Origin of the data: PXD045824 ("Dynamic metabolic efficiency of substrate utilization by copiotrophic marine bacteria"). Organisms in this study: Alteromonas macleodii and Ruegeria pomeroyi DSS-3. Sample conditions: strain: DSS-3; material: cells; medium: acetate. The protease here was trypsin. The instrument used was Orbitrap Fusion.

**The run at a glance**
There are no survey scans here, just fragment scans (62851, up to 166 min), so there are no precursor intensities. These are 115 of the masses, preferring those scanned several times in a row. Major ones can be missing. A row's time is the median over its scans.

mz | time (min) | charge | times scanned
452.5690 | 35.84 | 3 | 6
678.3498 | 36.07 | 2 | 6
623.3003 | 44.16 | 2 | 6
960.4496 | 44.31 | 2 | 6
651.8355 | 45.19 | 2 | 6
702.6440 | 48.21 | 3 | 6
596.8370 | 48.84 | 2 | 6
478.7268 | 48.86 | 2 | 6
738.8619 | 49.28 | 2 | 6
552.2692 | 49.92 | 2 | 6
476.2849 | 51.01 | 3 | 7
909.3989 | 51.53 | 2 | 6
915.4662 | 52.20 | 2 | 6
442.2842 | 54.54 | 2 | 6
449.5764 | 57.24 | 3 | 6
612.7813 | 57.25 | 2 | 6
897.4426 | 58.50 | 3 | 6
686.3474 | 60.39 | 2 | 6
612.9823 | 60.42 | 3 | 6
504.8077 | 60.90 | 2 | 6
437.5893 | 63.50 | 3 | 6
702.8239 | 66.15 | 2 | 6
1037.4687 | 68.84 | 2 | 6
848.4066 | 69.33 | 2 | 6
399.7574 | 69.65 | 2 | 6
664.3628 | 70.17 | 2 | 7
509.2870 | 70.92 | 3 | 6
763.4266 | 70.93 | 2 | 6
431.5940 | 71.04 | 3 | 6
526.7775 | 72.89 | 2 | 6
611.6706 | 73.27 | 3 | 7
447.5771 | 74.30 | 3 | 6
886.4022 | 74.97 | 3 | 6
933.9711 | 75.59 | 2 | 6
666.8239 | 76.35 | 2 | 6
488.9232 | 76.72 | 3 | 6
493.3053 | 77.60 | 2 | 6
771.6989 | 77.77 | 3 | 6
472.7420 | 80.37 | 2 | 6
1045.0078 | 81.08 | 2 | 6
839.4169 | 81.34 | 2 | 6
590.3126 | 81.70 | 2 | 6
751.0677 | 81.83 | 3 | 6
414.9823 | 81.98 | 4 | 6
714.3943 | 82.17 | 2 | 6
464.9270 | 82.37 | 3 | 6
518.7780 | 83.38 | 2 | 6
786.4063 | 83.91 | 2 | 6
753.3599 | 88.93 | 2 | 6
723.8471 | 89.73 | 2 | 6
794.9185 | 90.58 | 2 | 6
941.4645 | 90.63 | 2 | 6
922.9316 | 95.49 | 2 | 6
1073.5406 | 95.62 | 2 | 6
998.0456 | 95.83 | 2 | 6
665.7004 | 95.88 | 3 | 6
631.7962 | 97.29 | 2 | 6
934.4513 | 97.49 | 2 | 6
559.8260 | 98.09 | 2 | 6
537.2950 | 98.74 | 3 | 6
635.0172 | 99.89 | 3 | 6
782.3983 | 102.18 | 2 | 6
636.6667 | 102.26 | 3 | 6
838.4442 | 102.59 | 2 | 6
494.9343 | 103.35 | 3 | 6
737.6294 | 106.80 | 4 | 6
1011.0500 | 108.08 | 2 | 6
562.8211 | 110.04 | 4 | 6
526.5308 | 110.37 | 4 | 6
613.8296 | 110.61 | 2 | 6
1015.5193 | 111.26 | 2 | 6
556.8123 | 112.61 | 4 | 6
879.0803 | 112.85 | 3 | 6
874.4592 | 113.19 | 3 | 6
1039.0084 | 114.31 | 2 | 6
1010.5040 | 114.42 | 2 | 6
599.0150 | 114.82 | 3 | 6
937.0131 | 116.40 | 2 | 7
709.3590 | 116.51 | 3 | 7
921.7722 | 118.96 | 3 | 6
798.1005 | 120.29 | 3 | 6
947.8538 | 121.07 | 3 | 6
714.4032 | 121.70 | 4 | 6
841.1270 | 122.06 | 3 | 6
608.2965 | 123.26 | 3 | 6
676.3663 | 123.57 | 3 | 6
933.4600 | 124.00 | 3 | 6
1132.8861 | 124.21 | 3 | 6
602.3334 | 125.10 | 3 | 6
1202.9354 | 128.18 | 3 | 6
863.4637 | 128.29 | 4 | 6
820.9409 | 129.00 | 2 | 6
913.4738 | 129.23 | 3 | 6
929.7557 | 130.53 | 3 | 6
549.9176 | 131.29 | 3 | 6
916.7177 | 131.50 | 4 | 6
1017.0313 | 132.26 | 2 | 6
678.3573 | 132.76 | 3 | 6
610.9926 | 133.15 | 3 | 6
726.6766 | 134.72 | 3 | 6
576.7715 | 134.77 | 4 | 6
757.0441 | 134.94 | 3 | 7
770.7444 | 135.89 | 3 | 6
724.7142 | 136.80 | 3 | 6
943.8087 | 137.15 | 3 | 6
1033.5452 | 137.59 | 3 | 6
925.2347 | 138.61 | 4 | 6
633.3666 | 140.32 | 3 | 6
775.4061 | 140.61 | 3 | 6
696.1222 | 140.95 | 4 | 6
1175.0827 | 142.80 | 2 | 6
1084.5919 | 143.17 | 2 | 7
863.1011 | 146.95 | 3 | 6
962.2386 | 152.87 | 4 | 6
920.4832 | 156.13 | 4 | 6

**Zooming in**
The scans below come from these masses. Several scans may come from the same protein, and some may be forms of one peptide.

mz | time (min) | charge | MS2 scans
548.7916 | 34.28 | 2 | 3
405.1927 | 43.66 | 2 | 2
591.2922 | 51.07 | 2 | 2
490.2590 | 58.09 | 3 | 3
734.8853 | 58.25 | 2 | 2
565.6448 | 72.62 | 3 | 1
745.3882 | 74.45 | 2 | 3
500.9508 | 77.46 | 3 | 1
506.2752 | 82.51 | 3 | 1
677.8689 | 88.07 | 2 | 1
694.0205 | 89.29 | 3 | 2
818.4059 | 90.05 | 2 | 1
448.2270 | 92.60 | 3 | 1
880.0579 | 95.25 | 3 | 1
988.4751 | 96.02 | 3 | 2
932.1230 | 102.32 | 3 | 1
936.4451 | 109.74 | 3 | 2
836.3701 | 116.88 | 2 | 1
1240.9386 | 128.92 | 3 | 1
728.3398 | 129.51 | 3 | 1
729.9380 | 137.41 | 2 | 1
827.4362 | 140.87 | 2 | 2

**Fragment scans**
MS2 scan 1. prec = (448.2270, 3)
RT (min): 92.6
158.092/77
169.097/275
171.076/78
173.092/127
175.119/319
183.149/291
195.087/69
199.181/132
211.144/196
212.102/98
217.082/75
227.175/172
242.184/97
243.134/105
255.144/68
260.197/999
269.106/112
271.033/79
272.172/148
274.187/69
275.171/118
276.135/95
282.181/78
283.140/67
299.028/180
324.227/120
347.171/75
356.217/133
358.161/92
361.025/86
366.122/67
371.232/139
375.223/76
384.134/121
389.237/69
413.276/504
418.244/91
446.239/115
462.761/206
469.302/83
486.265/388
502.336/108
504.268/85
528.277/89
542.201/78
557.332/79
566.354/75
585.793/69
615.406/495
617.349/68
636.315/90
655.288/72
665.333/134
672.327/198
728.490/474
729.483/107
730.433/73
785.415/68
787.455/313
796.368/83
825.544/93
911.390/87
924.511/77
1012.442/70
Hits:
1. ATDMHGLLEDLK - 99%
Source protein: histidine kinase (SPO3297, Q5LNB5)
Fragment annotation:
260.197 y2
375.223 y3
504.268 y4
617.349 y5
730.433 y6
787.455 y7
924.511 y8
462.761 y8(2+)
528.277 y9(2+)
585.793 y10(2+)
636.315 y11(2+)
173.092 b2
242.184 y2-H2O
356.217 internal LLE
358.161 internal LED
384.134 internal DMH

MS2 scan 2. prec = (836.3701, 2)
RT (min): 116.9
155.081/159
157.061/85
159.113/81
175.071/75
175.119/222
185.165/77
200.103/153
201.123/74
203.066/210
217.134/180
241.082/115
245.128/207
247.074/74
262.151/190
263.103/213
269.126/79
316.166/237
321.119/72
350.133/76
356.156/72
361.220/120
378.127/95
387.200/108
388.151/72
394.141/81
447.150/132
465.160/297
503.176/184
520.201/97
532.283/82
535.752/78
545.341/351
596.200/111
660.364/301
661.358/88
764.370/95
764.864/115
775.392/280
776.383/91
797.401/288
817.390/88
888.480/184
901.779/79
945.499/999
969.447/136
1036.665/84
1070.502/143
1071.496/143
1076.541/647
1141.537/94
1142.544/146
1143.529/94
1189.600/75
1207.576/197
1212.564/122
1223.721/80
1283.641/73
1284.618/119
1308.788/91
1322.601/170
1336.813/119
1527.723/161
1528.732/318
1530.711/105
Hits:
1. SDFDMMGLDDALVSR - 99%
Source protein: RNA helicase (SPO2478, V5UYF4)
Fragment annotation:
175.119 y1
262.151 y2
361.220 y3
545.341 y5
660.364 y6
775.392 y7
888.480 y8
945.499 y9
1076.541 y10
1207.576 y11
1322.601 y12
203.066 b2
350.133 b3
465.160 b4
596.200 b5
245.128 y2-NH3
447.150 b4-H2O
175.071 a2
247.074 internal DM
263.103 internal DF
378.127 internal DFD
394.141 internal FDM

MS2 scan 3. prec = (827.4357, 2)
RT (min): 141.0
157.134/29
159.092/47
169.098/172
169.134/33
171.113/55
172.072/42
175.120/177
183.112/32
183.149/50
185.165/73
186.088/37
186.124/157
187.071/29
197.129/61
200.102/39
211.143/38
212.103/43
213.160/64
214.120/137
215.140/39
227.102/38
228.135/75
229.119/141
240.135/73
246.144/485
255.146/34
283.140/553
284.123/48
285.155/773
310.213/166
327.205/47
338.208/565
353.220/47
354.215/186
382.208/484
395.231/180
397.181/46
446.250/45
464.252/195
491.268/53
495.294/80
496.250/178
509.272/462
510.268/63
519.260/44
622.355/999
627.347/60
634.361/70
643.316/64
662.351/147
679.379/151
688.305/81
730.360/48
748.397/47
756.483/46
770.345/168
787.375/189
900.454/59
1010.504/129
Hits:
1. (-17.03)-QLLGNLGSFNPANVIN - 90%
Source protein: Lipoprotein, SmpA/OmlA family (SPO2490, Q5LQJ9)
Fragment annotation:
246.144 y2
627.347 y6
338.208 b3
395.231 b4
509.272 b5
622.355 b6
679.379 b7
228.135 y2-H2O
229.119 y2-NH3
327.205 y3-H2O
662.351 b7-NH3
748.397 b8-H2O
1010.504 b10-NH3
197.129 a2
310.213 a3
169.098 internal PA
171.113 internal LG
172.072 internal GN
185.165 internal VI-CO
186.088 internal AN
186.124 internal NV-CO
212.103 internal NP
213.160 internal VI
214.120 internal NV
283.140 internal NPA
285.155 internal LGN
382.208 internal PANV
397.181 internal NPAN
495.294 internal PANVI

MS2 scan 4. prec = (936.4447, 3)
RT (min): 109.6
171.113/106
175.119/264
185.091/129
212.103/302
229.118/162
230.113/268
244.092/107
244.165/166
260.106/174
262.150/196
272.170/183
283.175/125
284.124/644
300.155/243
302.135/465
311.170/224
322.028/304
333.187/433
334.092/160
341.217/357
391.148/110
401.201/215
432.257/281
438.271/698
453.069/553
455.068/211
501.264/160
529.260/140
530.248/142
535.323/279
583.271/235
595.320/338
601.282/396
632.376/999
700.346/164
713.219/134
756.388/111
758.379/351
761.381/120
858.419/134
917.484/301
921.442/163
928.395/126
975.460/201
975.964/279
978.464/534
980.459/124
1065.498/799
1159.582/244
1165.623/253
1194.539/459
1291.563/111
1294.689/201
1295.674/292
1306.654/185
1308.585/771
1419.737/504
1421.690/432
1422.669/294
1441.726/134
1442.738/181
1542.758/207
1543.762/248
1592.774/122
Hits:
1. DSVVEAVGTPSSSGLLNESGYYYVASR - 90%
Source protein: Lipoprotein, SmpA/OmlA family (SPO2490, Q5LQJ9)
Fragment annotation:
175.119 y1
262.150 y2
333.187 y3
432.257 y4
595.320 y5
758.379 y6
921.442 y7
978.464 y8
1065.498 y9
1194.539 y10
1308.585 y11
975.460 y18(2+)
302.135 b3
401.201 b4
530.248 b5
601.282 b6
700.346 b7
858.419 b9
1291.563 y11-NH3
284.124 b3-H2O
583.271 b6-H2O
171.113 internal AV
185.091 internal PS
229.118 internal VE
244.092 internal NE
300.155 internal VEA
529.260 internal PSSSGL
975.964 y18(2+) M+1
Apparently also in the isolation window: GATVTFEGDITFPPPPPK (2+), giving b3 230.113, y2 244.165, y3 341.217, y4 438.271, y5 535.323, y6 632.376, y11 1165.623, y13 1441.726

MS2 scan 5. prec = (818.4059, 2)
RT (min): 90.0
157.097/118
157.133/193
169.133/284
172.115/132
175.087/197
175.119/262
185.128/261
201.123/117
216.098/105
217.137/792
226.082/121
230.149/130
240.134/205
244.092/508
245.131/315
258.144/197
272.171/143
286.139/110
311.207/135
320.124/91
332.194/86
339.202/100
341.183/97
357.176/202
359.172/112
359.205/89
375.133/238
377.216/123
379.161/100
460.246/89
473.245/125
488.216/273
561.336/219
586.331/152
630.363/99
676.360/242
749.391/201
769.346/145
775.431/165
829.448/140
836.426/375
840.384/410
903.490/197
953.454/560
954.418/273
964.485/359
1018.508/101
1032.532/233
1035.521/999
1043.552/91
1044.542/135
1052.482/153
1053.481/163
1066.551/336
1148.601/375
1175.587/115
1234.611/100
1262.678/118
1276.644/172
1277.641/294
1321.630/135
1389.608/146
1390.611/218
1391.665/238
Hits:
1. LMNEIAQSYLNSPR - 90%
Source protein: RNA helicase (SPO2478, V5UYF4)
Fragment annotation:
175.119 y1
272.171 y2
359.205 y3
473.245 y4
586.331 y5
749.391 y6
836.426 y7
964.485 y8
1035.521 y9
1148.601 y10
245.131 b2
359.172 b3
488.216 b4
217.137 a2
357.176 internal NEI
379.161 internal QSY
Apparently also in the isolation window: MADGPVLIASYSEGAR (2+), giving b4 375.133, y7 769.346, y8 840.384, y10 1066.551, y12 1262.678

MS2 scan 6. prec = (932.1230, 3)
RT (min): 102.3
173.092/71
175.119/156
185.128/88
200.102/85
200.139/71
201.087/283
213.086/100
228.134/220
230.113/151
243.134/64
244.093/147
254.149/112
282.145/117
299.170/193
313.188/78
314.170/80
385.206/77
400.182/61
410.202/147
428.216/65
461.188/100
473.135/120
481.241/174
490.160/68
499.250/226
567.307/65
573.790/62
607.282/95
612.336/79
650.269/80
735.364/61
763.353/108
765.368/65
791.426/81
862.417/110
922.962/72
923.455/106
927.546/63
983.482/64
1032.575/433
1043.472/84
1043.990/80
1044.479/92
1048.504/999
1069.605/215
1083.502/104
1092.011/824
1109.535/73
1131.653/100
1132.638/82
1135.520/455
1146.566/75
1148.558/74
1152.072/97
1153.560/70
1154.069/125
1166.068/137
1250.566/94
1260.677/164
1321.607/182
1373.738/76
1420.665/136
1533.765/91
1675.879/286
Hits:
1. EAVQALPPGC(+57.02)THLVASDPC(+57.02)PFQMIR - 99%
Source protein: Glutamine amidotransferase, class-I (SPO1071, Q5LUI3)
Fragment annotation:
175.119 y1
791.426 y6
1048.504 y8
1250.566 y10
1321.607 y11
1420.665 y12
1533.765 y13
1043.472 y18(2+)
1092.011 y19(2+)
1148.558 y20(2+)
201.087 b2
428.216 b4
499.250 b5
612.336 b6
1083.502 y19-NH3(2+)
282.145 b3-H2O
410.202 b4-H2O
481.241 b5-H2O
173.092 a2
185.128 internal AL
200.102 internal QA
200.139 internal VQ-CO
213.086 internal DP
228.134 internal VQ
299.170 internal AVQ
313.188 internal QAL
650.269 internal PPGC(+57.02)TH

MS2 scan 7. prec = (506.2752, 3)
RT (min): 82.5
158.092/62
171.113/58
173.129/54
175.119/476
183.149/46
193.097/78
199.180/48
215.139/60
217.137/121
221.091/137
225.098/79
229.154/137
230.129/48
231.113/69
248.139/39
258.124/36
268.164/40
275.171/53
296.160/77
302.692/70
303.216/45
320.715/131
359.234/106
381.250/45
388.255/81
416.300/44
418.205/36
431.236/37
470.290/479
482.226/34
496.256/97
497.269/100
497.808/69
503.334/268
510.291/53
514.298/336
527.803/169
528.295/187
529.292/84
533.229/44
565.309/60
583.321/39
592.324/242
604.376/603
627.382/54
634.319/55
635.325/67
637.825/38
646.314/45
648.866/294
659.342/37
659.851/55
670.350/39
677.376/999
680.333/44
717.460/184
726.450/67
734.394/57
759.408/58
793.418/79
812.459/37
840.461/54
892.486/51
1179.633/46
Hits:
1. YGLEDGRVIPLER - 99%
Source protein: Lipoprotein, SmpA/OmlA family (SPO2490, Q5LQJ9)
Fragment annotation:
175.119 y1
514.298 y4
627.382 y5
726.450 y6
470.290 y8(2+)
527.803 y9(2+)
592.324 y10(2+)
648.866 y11(2+)
677.376 y12(2+)
221.091 b2
158.092 y1-NH3
497.269 y4-NH3
583.321 y10-H2O(2+)
193.097 a2
171.113 internal GL
Apparently also in the isolation window: MLNEHVIDLYNR (3+), giving y4 565.309, y5 680.333, y6 793.418, y7 892.486

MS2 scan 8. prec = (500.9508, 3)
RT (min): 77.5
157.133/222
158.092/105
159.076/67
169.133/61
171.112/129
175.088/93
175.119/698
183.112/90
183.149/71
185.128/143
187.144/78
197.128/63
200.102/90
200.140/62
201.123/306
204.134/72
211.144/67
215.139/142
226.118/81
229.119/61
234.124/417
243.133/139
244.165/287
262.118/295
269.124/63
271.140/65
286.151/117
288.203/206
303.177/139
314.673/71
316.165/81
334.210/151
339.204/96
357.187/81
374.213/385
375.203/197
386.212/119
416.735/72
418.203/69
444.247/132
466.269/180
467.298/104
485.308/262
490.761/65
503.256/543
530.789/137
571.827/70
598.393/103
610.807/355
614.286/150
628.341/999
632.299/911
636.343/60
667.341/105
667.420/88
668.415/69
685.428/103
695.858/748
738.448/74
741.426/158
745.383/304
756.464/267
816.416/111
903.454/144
Hits:
1. KLAATISALEEAQR - 99%
Source protein: histidine kinase (SPO3297, Q5LNB5)
Fragment annotation:
175.119 y1
303.177 y2
374.213 y3
503.256 y4
632.299 y5
745.383 y6
816.416 y7
903.454 y8
485.308 b5
598.393 b6
685.428 b7
756.464 b8
158.092 y1-NH3
286.151 y2-NH3
357.187 y3-NH3
614.286 y5-H2O
467.298 b5-H2O
667.420 b7-H2O
334.210 b7-H2O(2+)
738.448 b8-H2O
157.133 internal LA-CO
159.076 internal SA
183.112 internal IS-H2O
185.128 internal LA
187.144 internal TI-CO
197.128 internal TI-H2O
200.102 internal AQ
201.123 internal IS
215.139 internal TI
243.133 internal LE
Apparently also in the isolation window: NFIPLGADR (2+), giving b2 262.118, b3 375.203, y4 418.203, y6 628.341, y7 741.426

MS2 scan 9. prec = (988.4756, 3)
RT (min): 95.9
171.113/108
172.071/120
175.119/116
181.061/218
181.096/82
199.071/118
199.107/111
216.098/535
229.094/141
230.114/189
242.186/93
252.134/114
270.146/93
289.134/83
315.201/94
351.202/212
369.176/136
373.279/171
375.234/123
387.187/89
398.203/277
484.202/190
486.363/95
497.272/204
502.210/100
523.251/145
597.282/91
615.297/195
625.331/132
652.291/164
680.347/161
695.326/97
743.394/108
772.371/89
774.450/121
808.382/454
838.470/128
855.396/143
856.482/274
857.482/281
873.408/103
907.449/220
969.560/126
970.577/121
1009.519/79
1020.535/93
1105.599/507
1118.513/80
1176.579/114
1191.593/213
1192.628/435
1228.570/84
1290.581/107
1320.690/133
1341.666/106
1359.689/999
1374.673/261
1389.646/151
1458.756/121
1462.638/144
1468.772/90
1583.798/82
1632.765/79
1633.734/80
Hits:
1. SQPTAQVQFDDC(+57.02)KVPAGNLVGVEGDGFK - 90%
Source protein: Acyl-CoA dehydrogenase (SPO2211, Q5LRB8)
Fragment annotation:
351.202 y3
523.251 y5
652.291 y6
808.382 y8
907.449 y9
1020.535 y10
1191.593 y12
1359.689 y14
680.347 y14(2+)
1458.756 y15
1374.673 y26(2+)
216.098 b2
1341.666 y14-H2O
199.071 b2-NH3
252.134 internal PTA-H2O
270.146 internal PTA
398.203 internal QPTA
497.272 internal PTAQV
625.331 internal PTAQVQ

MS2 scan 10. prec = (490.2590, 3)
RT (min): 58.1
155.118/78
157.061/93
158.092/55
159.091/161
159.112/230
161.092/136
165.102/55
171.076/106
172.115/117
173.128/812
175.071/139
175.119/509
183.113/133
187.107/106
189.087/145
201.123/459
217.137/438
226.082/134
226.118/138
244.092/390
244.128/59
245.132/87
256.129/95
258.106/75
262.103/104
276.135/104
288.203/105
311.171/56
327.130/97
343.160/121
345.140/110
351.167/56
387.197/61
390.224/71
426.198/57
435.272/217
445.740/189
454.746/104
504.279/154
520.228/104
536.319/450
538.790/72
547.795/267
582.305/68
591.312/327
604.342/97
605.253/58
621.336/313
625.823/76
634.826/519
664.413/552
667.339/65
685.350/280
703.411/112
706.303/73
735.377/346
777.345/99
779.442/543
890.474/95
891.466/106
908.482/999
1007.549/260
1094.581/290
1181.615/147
Hits:
1. VTSSSVEDKTFIR - 99%
Source protein: Lipoprotein, SmpA/OmlA family (SPO2490, Q5LQJ9)
Fragment annotation:
175.119 y1
288.203 y2
435.272 y3
536.319 y4
664.413 y5
779.442 y6
390.224 y6(2+)
908.482 y7
454.746 y7(2+)
1007.549 y8
504.279 y8(2+)
1094.581 y9
547.795 y9(2+)
1181.615 y10
591.312 y10(2+)
634.826 y11(2+)
685.350 y12(2+)
201.123 b2
158.092 y1-NH3
890.474 y7-H2O
445.740 y7-H2O(2+)
538.790 y9-H2O(2+)
582.305 y10-H2O(2+)
625.823 y11-H2O(2+)
183.113 b2-H2O
173.128 a2
157.061 internal SS-H2O
159.112 internal SV-CO
161.092 internal TS-CO
171.076 internal TS-H2O
175.071 internal SS
187.107 internal SV
189.087 internal TS
244.092 internal SSS-H2O
244.128 internal DK
262.103 internal SSS

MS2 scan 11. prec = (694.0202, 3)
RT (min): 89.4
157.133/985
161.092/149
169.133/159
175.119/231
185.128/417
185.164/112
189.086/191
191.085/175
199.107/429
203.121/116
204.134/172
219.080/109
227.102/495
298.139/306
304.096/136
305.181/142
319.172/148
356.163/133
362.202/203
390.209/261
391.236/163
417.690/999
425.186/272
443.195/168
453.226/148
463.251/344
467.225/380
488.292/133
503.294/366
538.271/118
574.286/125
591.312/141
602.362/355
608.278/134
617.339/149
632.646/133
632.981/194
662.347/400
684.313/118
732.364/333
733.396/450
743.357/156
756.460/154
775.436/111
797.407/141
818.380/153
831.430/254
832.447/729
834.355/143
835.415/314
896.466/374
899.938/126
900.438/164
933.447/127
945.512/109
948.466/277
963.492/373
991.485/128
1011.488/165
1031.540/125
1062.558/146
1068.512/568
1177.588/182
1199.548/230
Hits:
1. AIPEALNGHDVMGLAQTGTGK - 99%
Source protein: RNA helicase (SPO2478, V5UYF4)
Fragment annotation:
204.134 y2
305.181 y3
362.202 y4
463.251 y5
591.312 y6
662.347 y7
775.436 y8
832.447 y9
963.492 y10
1062.558 y11
1177.588 y12
743.357 y15(2+)
835.415 y17(2+)
899.938 y18(2+)
948.466 y19(2+)
632.646 y19(3+)
185.128 b2
574.286 y6-NH3
157.133 a2
298.139 internal PEA
632.981 y19(3+) M+1
900.438 y18(2+) M+1

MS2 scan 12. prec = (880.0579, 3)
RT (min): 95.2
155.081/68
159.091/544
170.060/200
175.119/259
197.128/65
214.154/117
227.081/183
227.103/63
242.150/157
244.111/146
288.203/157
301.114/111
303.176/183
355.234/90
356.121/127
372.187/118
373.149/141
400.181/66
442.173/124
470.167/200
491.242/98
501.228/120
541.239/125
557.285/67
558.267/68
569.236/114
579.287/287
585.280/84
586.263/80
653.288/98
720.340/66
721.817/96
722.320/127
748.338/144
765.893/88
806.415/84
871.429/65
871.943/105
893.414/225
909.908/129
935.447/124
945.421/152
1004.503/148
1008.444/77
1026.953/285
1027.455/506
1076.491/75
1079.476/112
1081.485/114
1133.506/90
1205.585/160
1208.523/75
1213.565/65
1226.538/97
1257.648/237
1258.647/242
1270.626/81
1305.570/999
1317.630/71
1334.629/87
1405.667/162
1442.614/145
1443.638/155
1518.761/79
Hits:
1. WGENVYATQFHPEADAQDFEQR - 99%
Source protein: Glutamine amidotransferase, class-I (SPO1071, Q5LUI3)
Fragment annotation:
175.119 y1
303.176 y2
579.287 y4
893.414 y7
1008.444 y8
1079.476 y9
1208.523 y10
1305.570 y11
653.288 y11(2+)
1442.614 y12
721.817 y12(2+)
909.908 y15(2+)
945.421 y16(2+)
1026.953 y17(2+)
1076.491 y18(2+)
1133.506 y19(2+)
1226.538 y21(2+)
244.111 b2
373.149 b3
586.263 b5
470.167 b4-NH3
569.236 b5-NH3
558.267 a5
227.103 internal PE
301.114 internal GEN
400.181 internal GENV
159.091 W immonium
722.320 y12(2+) M+1
1027.455 y17(2+) M+1
Apparently also in the isolation window: GAKDEPGVPFDVLEER (2+), giving b4 372.187, b5 501.228, y8 1004.503, y11 1257.648

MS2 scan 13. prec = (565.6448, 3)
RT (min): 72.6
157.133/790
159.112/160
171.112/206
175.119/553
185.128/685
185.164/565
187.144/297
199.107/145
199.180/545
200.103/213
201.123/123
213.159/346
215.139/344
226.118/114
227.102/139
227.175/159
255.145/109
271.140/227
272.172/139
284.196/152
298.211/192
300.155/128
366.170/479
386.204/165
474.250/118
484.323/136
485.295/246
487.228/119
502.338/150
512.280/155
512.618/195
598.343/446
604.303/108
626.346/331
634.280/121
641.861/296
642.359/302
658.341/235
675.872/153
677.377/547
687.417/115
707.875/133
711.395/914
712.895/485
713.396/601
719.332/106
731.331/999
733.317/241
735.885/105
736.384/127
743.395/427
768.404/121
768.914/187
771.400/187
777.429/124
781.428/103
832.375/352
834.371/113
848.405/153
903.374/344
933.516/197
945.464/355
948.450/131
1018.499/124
Hits:
1. AAQAASPEPVRDLITR - 90%
Source protein: Transcriptional regulator, TetR family (SPO0576, Q5LVW9)
Fragment annotation:
175.119 y1
502.338 y4
485.295 y8(2+)
598.343 y10(2+)
641.861 y11(2+)
677.377 y12(2+)
712.895 y13(2+)
271.140 b3
484.323 y4-H2O
642.359 y11(2+) M+1
713.396 y13(2+) M+1

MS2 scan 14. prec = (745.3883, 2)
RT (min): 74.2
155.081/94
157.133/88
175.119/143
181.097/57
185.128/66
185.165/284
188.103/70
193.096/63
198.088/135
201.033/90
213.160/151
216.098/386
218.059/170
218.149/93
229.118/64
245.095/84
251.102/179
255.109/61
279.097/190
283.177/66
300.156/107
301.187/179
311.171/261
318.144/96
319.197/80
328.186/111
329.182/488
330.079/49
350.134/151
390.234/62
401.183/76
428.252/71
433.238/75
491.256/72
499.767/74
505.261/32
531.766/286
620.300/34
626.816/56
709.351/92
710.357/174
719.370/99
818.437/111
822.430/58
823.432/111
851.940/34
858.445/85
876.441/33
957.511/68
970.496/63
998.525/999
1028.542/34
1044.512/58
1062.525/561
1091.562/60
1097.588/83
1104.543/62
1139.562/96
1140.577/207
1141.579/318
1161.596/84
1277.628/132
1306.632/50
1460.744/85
Hits: unknown

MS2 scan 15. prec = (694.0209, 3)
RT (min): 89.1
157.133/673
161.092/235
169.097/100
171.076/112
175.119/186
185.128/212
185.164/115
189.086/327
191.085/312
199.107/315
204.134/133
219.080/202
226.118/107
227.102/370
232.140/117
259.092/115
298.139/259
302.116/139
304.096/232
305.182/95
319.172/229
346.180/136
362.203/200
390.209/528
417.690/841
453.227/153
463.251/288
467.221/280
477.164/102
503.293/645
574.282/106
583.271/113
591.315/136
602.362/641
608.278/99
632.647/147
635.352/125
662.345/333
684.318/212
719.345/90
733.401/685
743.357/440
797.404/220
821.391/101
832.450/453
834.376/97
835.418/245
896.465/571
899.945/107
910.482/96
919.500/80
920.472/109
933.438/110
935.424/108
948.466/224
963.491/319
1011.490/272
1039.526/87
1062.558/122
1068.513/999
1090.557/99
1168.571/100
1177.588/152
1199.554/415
Same precursor as scan 11 and at about the same time. Shared peaks include scan 11's y10, y11, y12, y15(2+), y17(2+), y18(2+), y19(2+) and y19(3+).
Hits:
1. AIPEALNGHDVMGLAQTGTGK - 99%
Source protein: RNA helicase (SPO2478, V5UYF4)
Fragment annotation:
204.134 y2
305.182 y3
362.203 y4
463.251 y5
662.345 y7
832.450 y9
963.491 y10
1062.558 y11
1177.588 y12
743.357 y15(2+)
835.418 y17(2+)
899.945 y18(2+)
948.466 y19(2+)
632.647 y19(3+)
185.128 b2
574.282 y6-NH3
157.133 a2
298.139 internal PEA

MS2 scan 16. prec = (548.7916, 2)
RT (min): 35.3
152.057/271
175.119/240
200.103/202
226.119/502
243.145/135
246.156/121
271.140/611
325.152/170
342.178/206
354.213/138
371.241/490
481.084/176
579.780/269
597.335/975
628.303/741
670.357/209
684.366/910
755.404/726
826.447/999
Hits:
1. AAQAASPEPVR - 99%
Source protein: Transcriptional regulator, TetR family (SPO0576, Q5LVW9)
Fragment annotation:
175.119 y1
371.241 y3
597.335 y5
684.366 y6
755.404 y7
826.447 y8
271.140 b3
342.178 b4
354.213 y3-NH3
325.152 b4-NH3
243.145 a3
200.103 internal AQ

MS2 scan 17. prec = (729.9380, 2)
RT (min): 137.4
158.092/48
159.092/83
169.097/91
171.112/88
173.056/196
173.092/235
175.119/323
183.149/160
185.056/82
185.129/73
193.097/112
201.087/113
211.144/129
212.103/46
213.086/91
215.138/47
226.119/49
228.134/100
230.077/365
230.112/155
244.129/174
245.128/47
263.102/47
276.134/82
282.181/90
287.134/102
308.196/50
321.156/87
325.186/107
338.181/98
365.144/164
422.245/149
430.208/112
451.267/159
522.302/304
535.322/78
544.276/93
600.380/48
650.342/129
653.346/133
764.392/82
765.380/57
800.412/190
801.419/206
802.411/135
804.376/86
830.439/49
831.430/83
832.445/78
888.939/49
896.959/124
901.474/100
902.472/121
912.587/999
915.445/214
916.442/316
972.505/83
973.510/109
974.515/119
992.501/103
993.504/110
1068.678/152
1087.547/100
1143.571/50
Hits:
1. TAAFGVPLITLLSR - 90%
Source protein: RNA helicase (SPO2478, V5UYF4)
Fragment annotation:
175.119 y1
912.587 y8
1068.678 y10
173.092 b2
244.129 b3
158.092 y1-NH3
226.119 b3-H2O
430.208 b5-H2O
276.134 internal AFG
Apparently also in the isolation window: DGGYPPLNLDNIDFMALYR (3+), giving b2 173.056, b3 230.077, y2 338.181, y3 451.267, y4 522.302, y5 653.346, y6 800.412, y7 915.445

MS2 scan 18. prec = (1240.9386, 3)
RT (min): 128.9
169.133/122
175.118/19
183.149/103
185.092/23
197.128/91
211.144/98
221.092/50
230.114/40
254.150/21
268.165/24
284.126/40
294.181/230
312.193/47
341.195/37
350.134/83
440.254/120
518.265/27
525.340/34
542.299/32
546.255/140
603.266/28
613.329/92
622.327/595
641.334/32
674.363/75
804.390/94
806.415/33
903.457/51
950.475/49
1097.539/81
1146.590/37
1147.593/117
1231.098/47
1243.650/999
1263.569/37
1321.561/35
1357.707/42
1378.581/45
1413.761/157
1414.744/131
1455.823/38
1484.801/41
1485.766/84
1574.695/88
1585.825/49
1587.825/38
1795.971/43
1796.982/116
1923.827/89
Hits:
1. YGEPVGPSTC(+57.02)TLTESGATDPLTAGLPPVFEAYVGHK with an M+2 precursor - 90%
Source protein: Glutamine amidotransferase, class-I (SPO1071, Q5LUI3)
Fragment annotation:
341.195 y3
440.254 y4
674.363 y6
950.475 y8
1146.590 y10
1243.650 y11
622.327 y11(2+)
1413.761 y13
1484.801 y14
1585.825 y15
1795.971 y17
221.092 b2
350.134 b3
546.255 b5
603.266 b6
1923.827 b19
613.329 y11-H2O(2+)
169.133 internal PV-CO
183.149 internal PL-CO
185.092 internal PS
197.128 internal PV
211.144 internal PL
230.114 internal GAT
254.150 internal PVG
268.165 internal GLP
284.126 internal GEP
294.181 internal PPV
312.193 internal PLT
1147.593 y10 M+1
1796.982 y17 M+1

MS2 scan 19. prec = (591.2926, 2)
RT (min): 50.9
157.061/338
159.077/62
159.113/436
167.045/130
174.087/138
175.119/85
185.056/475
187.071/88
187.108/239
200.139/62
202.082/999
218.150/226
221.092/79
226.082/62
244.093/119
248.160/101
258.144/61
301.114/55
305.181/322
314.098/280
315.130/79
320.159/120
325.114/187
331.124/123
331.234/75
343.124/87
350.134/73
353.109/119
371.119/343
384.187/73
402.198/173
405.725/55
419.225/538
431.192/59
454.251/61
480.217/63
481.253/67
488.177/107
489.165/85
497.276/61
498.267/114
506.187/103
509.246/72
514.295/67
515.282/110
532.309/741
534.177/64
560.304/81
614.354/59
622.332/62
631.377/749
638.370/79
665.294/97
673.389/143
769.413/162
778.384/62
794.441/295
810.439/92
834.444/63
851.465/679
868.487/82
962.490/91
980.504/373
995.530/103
Hits:
1. SNEGYVLNGTK - 99%
Source protein: Acyl-CoA dehydrogenase (SPO2211, Q5LRB8)
Fragment annotation:
248.160 y2
305.181 y3
419.225 y4
532.309 y5
631.377 y6
794.441 y7
851.465 y8
980.504 y9
202.082 b2
331.124 b3
402.198 y4-NH3
514.295 y5-H2O
515.282 y5-NH3
258.144 y5-NH3(2+)
614.354 y6-NH3
962.490 y9-H2O
185.056 b2-NH3
314.098 b3-NH3
371.119 b4-NH3
534.177 b5-NH3
174.087 a2
159.077 internal GT
187.071 internal EG
221.092 internal GY
226.082 internal NE-H2O
244.093 internal NE
301.114 internal NEG
320.159 internal GYV
350.134 internal EGY

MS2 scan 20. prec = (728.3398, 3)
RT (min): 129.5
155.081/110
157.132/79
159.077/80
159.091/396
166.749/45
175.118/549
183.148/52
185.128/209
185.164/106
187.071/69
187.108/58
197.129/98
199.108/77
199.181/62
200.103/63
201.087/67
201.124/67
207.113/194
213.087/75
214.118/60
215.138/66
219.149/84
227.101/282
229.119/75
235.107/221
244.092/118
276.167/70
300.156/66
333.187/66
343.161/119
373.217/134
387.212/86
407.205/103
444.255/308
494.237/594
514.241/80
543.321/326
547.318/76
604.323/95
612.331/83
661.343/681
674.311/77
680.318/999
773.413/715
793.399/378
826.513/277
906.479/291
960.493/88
Hits:
1. AYVGADQAADDAELLWSMTR - 90%
Source protein: Transcriptional regulator, TetR family (SPO0576, Q5LVW9)
Fragment annotation:
175.118 y1
276.167 y2
407.205 y3
494.237 y4
680.318 y5
793.399 y6
906.479 y7
235.107 b2
207.113 a2
159.077 internal AD-CO
187.071 internal AD
200.103 internal QA
201.087 internal AE
244.092 internal DQ
343.161 internal VGAD
159.091 W immonium
Apparently also in the isolation window: LALGEGAIEIVNEVPETLSAR (3+), giving b2 185.128, y3 333.187, y5 547.318, b7 612.331, y7 773.413

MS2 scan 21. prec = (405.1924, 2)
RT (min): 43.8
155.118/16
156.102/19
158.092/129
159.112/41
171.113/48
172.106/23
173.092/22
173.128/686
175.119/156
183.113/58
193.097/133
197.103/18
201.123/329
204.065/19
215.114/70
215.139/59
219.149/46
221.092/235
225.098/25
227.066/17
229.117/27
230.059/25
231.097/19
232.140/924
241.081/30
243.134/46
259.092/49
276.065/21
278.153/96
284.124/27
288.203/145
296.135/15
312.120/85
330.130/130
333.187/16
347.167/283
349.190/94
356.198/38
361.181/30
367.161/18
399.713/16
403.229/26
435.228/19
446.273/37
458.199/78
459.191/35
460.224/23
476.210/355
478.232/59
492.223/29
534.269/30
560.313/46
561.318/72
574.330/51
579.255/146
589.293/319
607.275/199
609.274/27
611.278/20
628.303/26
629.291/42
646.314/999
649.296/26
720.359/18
Hits:
1. YGLEDGR - 99%
Source protein: Lipoprotein, SmpA/OmlA family (SPO2490, Q5LQJ9)
Fragment annotation:
175.119 y1
232.140 y2
347.167 y3
476.210 y4
589.293 y5
646.314 y6
221.092 b2
158.092 y1-NH3
215.114 y2-NH3
458.199 y4-H2O
628.303 y6-H2O
629.291 y6-NH3
193.097 a2
171.113 internal GL
215.139 internal LE-CO
243.134 internal LE

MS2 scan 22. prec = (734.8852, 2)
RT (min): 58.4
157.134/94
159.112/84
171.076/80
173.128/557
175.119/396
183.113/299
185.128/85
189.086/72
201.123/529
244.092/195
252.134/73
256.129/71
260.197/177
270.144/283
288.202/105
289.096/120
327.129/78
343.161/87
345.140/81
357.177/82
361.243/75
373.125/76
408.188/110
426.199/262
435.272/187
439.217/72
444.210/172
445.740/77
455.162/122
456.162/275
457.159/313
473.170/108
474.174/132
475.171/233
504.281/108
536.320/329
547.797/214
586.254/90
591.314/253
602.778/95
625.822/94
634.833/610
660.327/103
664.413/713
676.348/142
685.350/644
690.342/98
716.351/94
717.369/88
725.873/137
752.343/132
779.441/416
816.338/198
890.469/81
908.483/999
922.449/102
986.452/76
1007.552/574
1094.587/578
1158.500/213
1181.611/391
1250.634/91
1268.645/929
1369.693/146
The same neutral mass as scan 10, at another charge and at about the same time. Shared peaks include that scan's y8, y8(2+), y9, y9(2+), y10, y10(2+), y11(2+) and y12(2+).
Hits:
1. VTSSSVEDKTFIR - 99%
Source protein: Lipoprotein, SmpA/OmlA family (SPO2490, Q5LQJ9)
Fragment annotation:
175.119 y1
288.202 y2
435.272 y3
536.320 y4
664.413 y5
779.441 y6
908.483 y7
1007.552 y8
504.281 y8(2+)
1094.587 y9
547.797 y9(2+)
1181.611 y10
591.314 y10(2+)
1268.645 y11
634.833 y11(2+)
1369.693 y12
685.350 y12(2+)
201.123 b2
890.469 y7-H2O
445.740 y7-H2O(2+)
1250.634 y11-H2O
625.822 y11-H2O(2+)
676.348 y12-H2O(2+)
183.113 b2-H2O
270.144 b3-H2O
357.177 b4-H2O
444.210 b5-H2O
173.128 a2
725.873 precursor-H2O(2+)
171.076 internal TS-H2O
189.086 internal TS
Apparently also in the isolation window: LAQGDGITEM(+15.99)YEK (2+), giving b2 185.128, y3 439.217, y4 586.254, y8 986.452, y10 1158.500

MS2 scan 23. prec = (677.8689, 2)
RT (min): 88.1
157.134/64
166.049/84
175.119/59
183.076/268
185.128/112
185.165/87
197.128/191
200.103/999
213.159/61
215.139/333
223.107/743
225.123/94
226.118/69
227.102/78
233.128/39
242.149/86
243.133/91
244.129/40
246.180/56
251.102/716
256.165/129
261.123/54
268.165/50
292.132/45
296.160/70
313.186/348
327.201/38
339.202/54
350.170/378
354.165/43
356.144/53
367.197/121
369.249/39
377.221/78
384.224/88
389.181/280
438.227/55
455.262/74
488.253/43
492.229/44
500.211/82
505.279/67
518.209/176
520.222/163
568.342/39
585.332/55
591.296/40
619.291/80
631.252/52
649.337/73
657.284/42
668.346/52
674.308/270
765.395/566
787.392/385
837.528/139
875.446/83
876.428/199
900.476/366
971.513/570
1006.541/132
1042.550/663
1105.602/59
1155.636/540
Hits:
1. AQLAALLRPEEGS - 99%
Source protein: histidine kinase (SPO3297, Q5LNB5)
Fragment annotation:
518.209 y5
674.308 y6
787.392 y7
900.476 y8
971.513 y9
1042.550 y10
1155.636 y11
200.103 b2
313.186 b3
384.224 b4
455.262 b5
568.342 b6
837.528 b8
657.284 y6-NH3
183.076 b2-NH3
296.160 b3-NH3
367.197 b4-NH3
157.134 internal LA-CO
185.128 internal LA
227.102 internal PE
242.149 internal QL
256.165 internal LAA
356.144 internal PEE
369.249 internal LAAL
Apparently also in the isolation window: SYVLQPYQMVK (2+), giving y2 246.180, b2 251.102, b3 350.170, y3 377.221, y4 505.279, y5 668.346, y6 765.395, y8 1006.541, y9 1105.602

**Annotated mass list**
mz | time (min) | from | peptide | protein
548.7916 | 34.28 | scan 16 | AAQAASPEPVR | Transcriptional regulator, TetR family (Q5LVW9)
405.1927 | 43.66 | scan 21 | YGLEDGR | Lipoprotein, SmpA/OmlA family (Q5LQJ9)
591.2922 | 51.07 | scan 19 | SNEGYVLNGTK | Acyl-CoA dehydrogenase (Q5LRB8)
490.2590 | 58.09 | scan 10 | VTSSSVEDKTFIR | Lipoprotein, SmpA/OmlA family (Q5LQJ9)
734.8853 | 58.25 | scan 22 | VTSSSVEDKTFIR | Lipoprotein, SmpA/OmlA family (Q5LQJ9)
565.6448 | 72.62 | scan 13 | AAQAASPEPVRDLITR | Transcriptional regulator, TetR family (Q5LVW9)
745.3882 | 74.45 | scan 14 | unknown | -
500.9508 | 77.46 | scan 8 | KLAATISALEEAQR | histidine kinase (Q5LNB5)
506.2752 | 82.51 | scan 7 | YGLEDGRVIPLER | Lipoprotein, SmpA/OmlA family (Q5LQJ9)
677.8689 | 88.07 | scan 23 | AQLAALLRPEEGS | histidine kinase (Q5LNB5)
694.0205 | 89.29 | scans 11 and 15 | AIPEALNGHDVMGLAQTGTGK | RNA helicase (V5UYF4)
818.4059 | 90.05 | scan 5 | LMNEIAQSYLNSPR | RNA helicase (V5UYF4)
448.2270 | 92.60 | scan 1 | ATDMHGLLEDLK | histidine kinase (Q5LNB5)
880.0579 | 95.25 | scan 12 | WGENVYATQFHPEADAQDFEQR | Glutamine amidotransferase, class-I (Q5LUI3)
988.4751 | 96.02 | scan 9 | SQPTAQVQFDDC(+57.02)KVPAGNLVGVEGDGFK | Acyl-CoA dehydrogenase (Q5LRB8)
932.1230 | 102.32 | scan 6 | EAVQALPPGC(+57.02)THLVASDPC(+57.02)PFQMIR | Glutamine amidotransferase, class-I (Q5LUI3)
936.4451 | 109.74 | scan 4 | DSVVEAVGTPSSSGLLNESGYYYVASR | Lipoprotein, SmpA/OmlA family (Q5LQJ9)
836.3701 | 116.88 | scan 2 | SDFDMMGLDDALVSR | RNA helicase (V5UYF4)
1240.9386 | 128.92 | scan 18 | YGEPVGPSTC(+57.02)TLTESGATDPLTAGLPPVFEAYVGHK with an M+2 precursor | Glutamine amidotransferase, class-I (Q5LUI3)
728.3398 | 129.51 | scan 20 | AYVGADQAADDAELLWSMTR | Transcriptional regulator, TetR family (Q5LVW9)
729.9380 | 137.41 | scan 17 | TAAFGVPLITLLSR | RNA helicase (V5UYF4)
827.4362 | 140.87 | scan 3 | (-17.03)-QLLGNLGSFNPANVIN | Lipoprotein, SmpA/OmlA family (Q5LQJ9)

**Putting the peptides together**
- Scans 1, 8 and 23: 3 peptides of histidine kinase (SPO3297, Q5LNB5). These scans cover residues 157-170, 366-377 and 620-632 of its 632 residues.
- Scans 2, 5, 11, 15 and 17: 4 peptides of RNA helicase (SPO2478, V5UYF4). These scans cover residues 2-16, 32-66 and 193-206 of its 420 residues.
- Scans 3, 4, 7, 10, 21 and 22: 5 peptides of Lipoprotein, SmpA/OmlA family (SPO2490, Q5LQJ9). These scans cover residues 54-80, 113-125 and 127-155 of its 155 residues.
- Scans 6, 12 and 18: 3 peptides of Glutamine amidotransferase, class-I (SPO1071, Q5LUI3). These scans cover residues 120-202 of its 244 residues.
- Scans 9 and 19: 2 peptides of Acyl-CoA dehydrogenase (SPO2211, Q5LRB8). These scans cover residues 143-153 and 204-231 of its 380 residues.
- Scans 13, 16 and 20: 3 peptides of Transcriptional regulator, TetR family (SPO0576, Q5LVW9). These scans cover residues 83-98 and 147-166 of its 209 residues.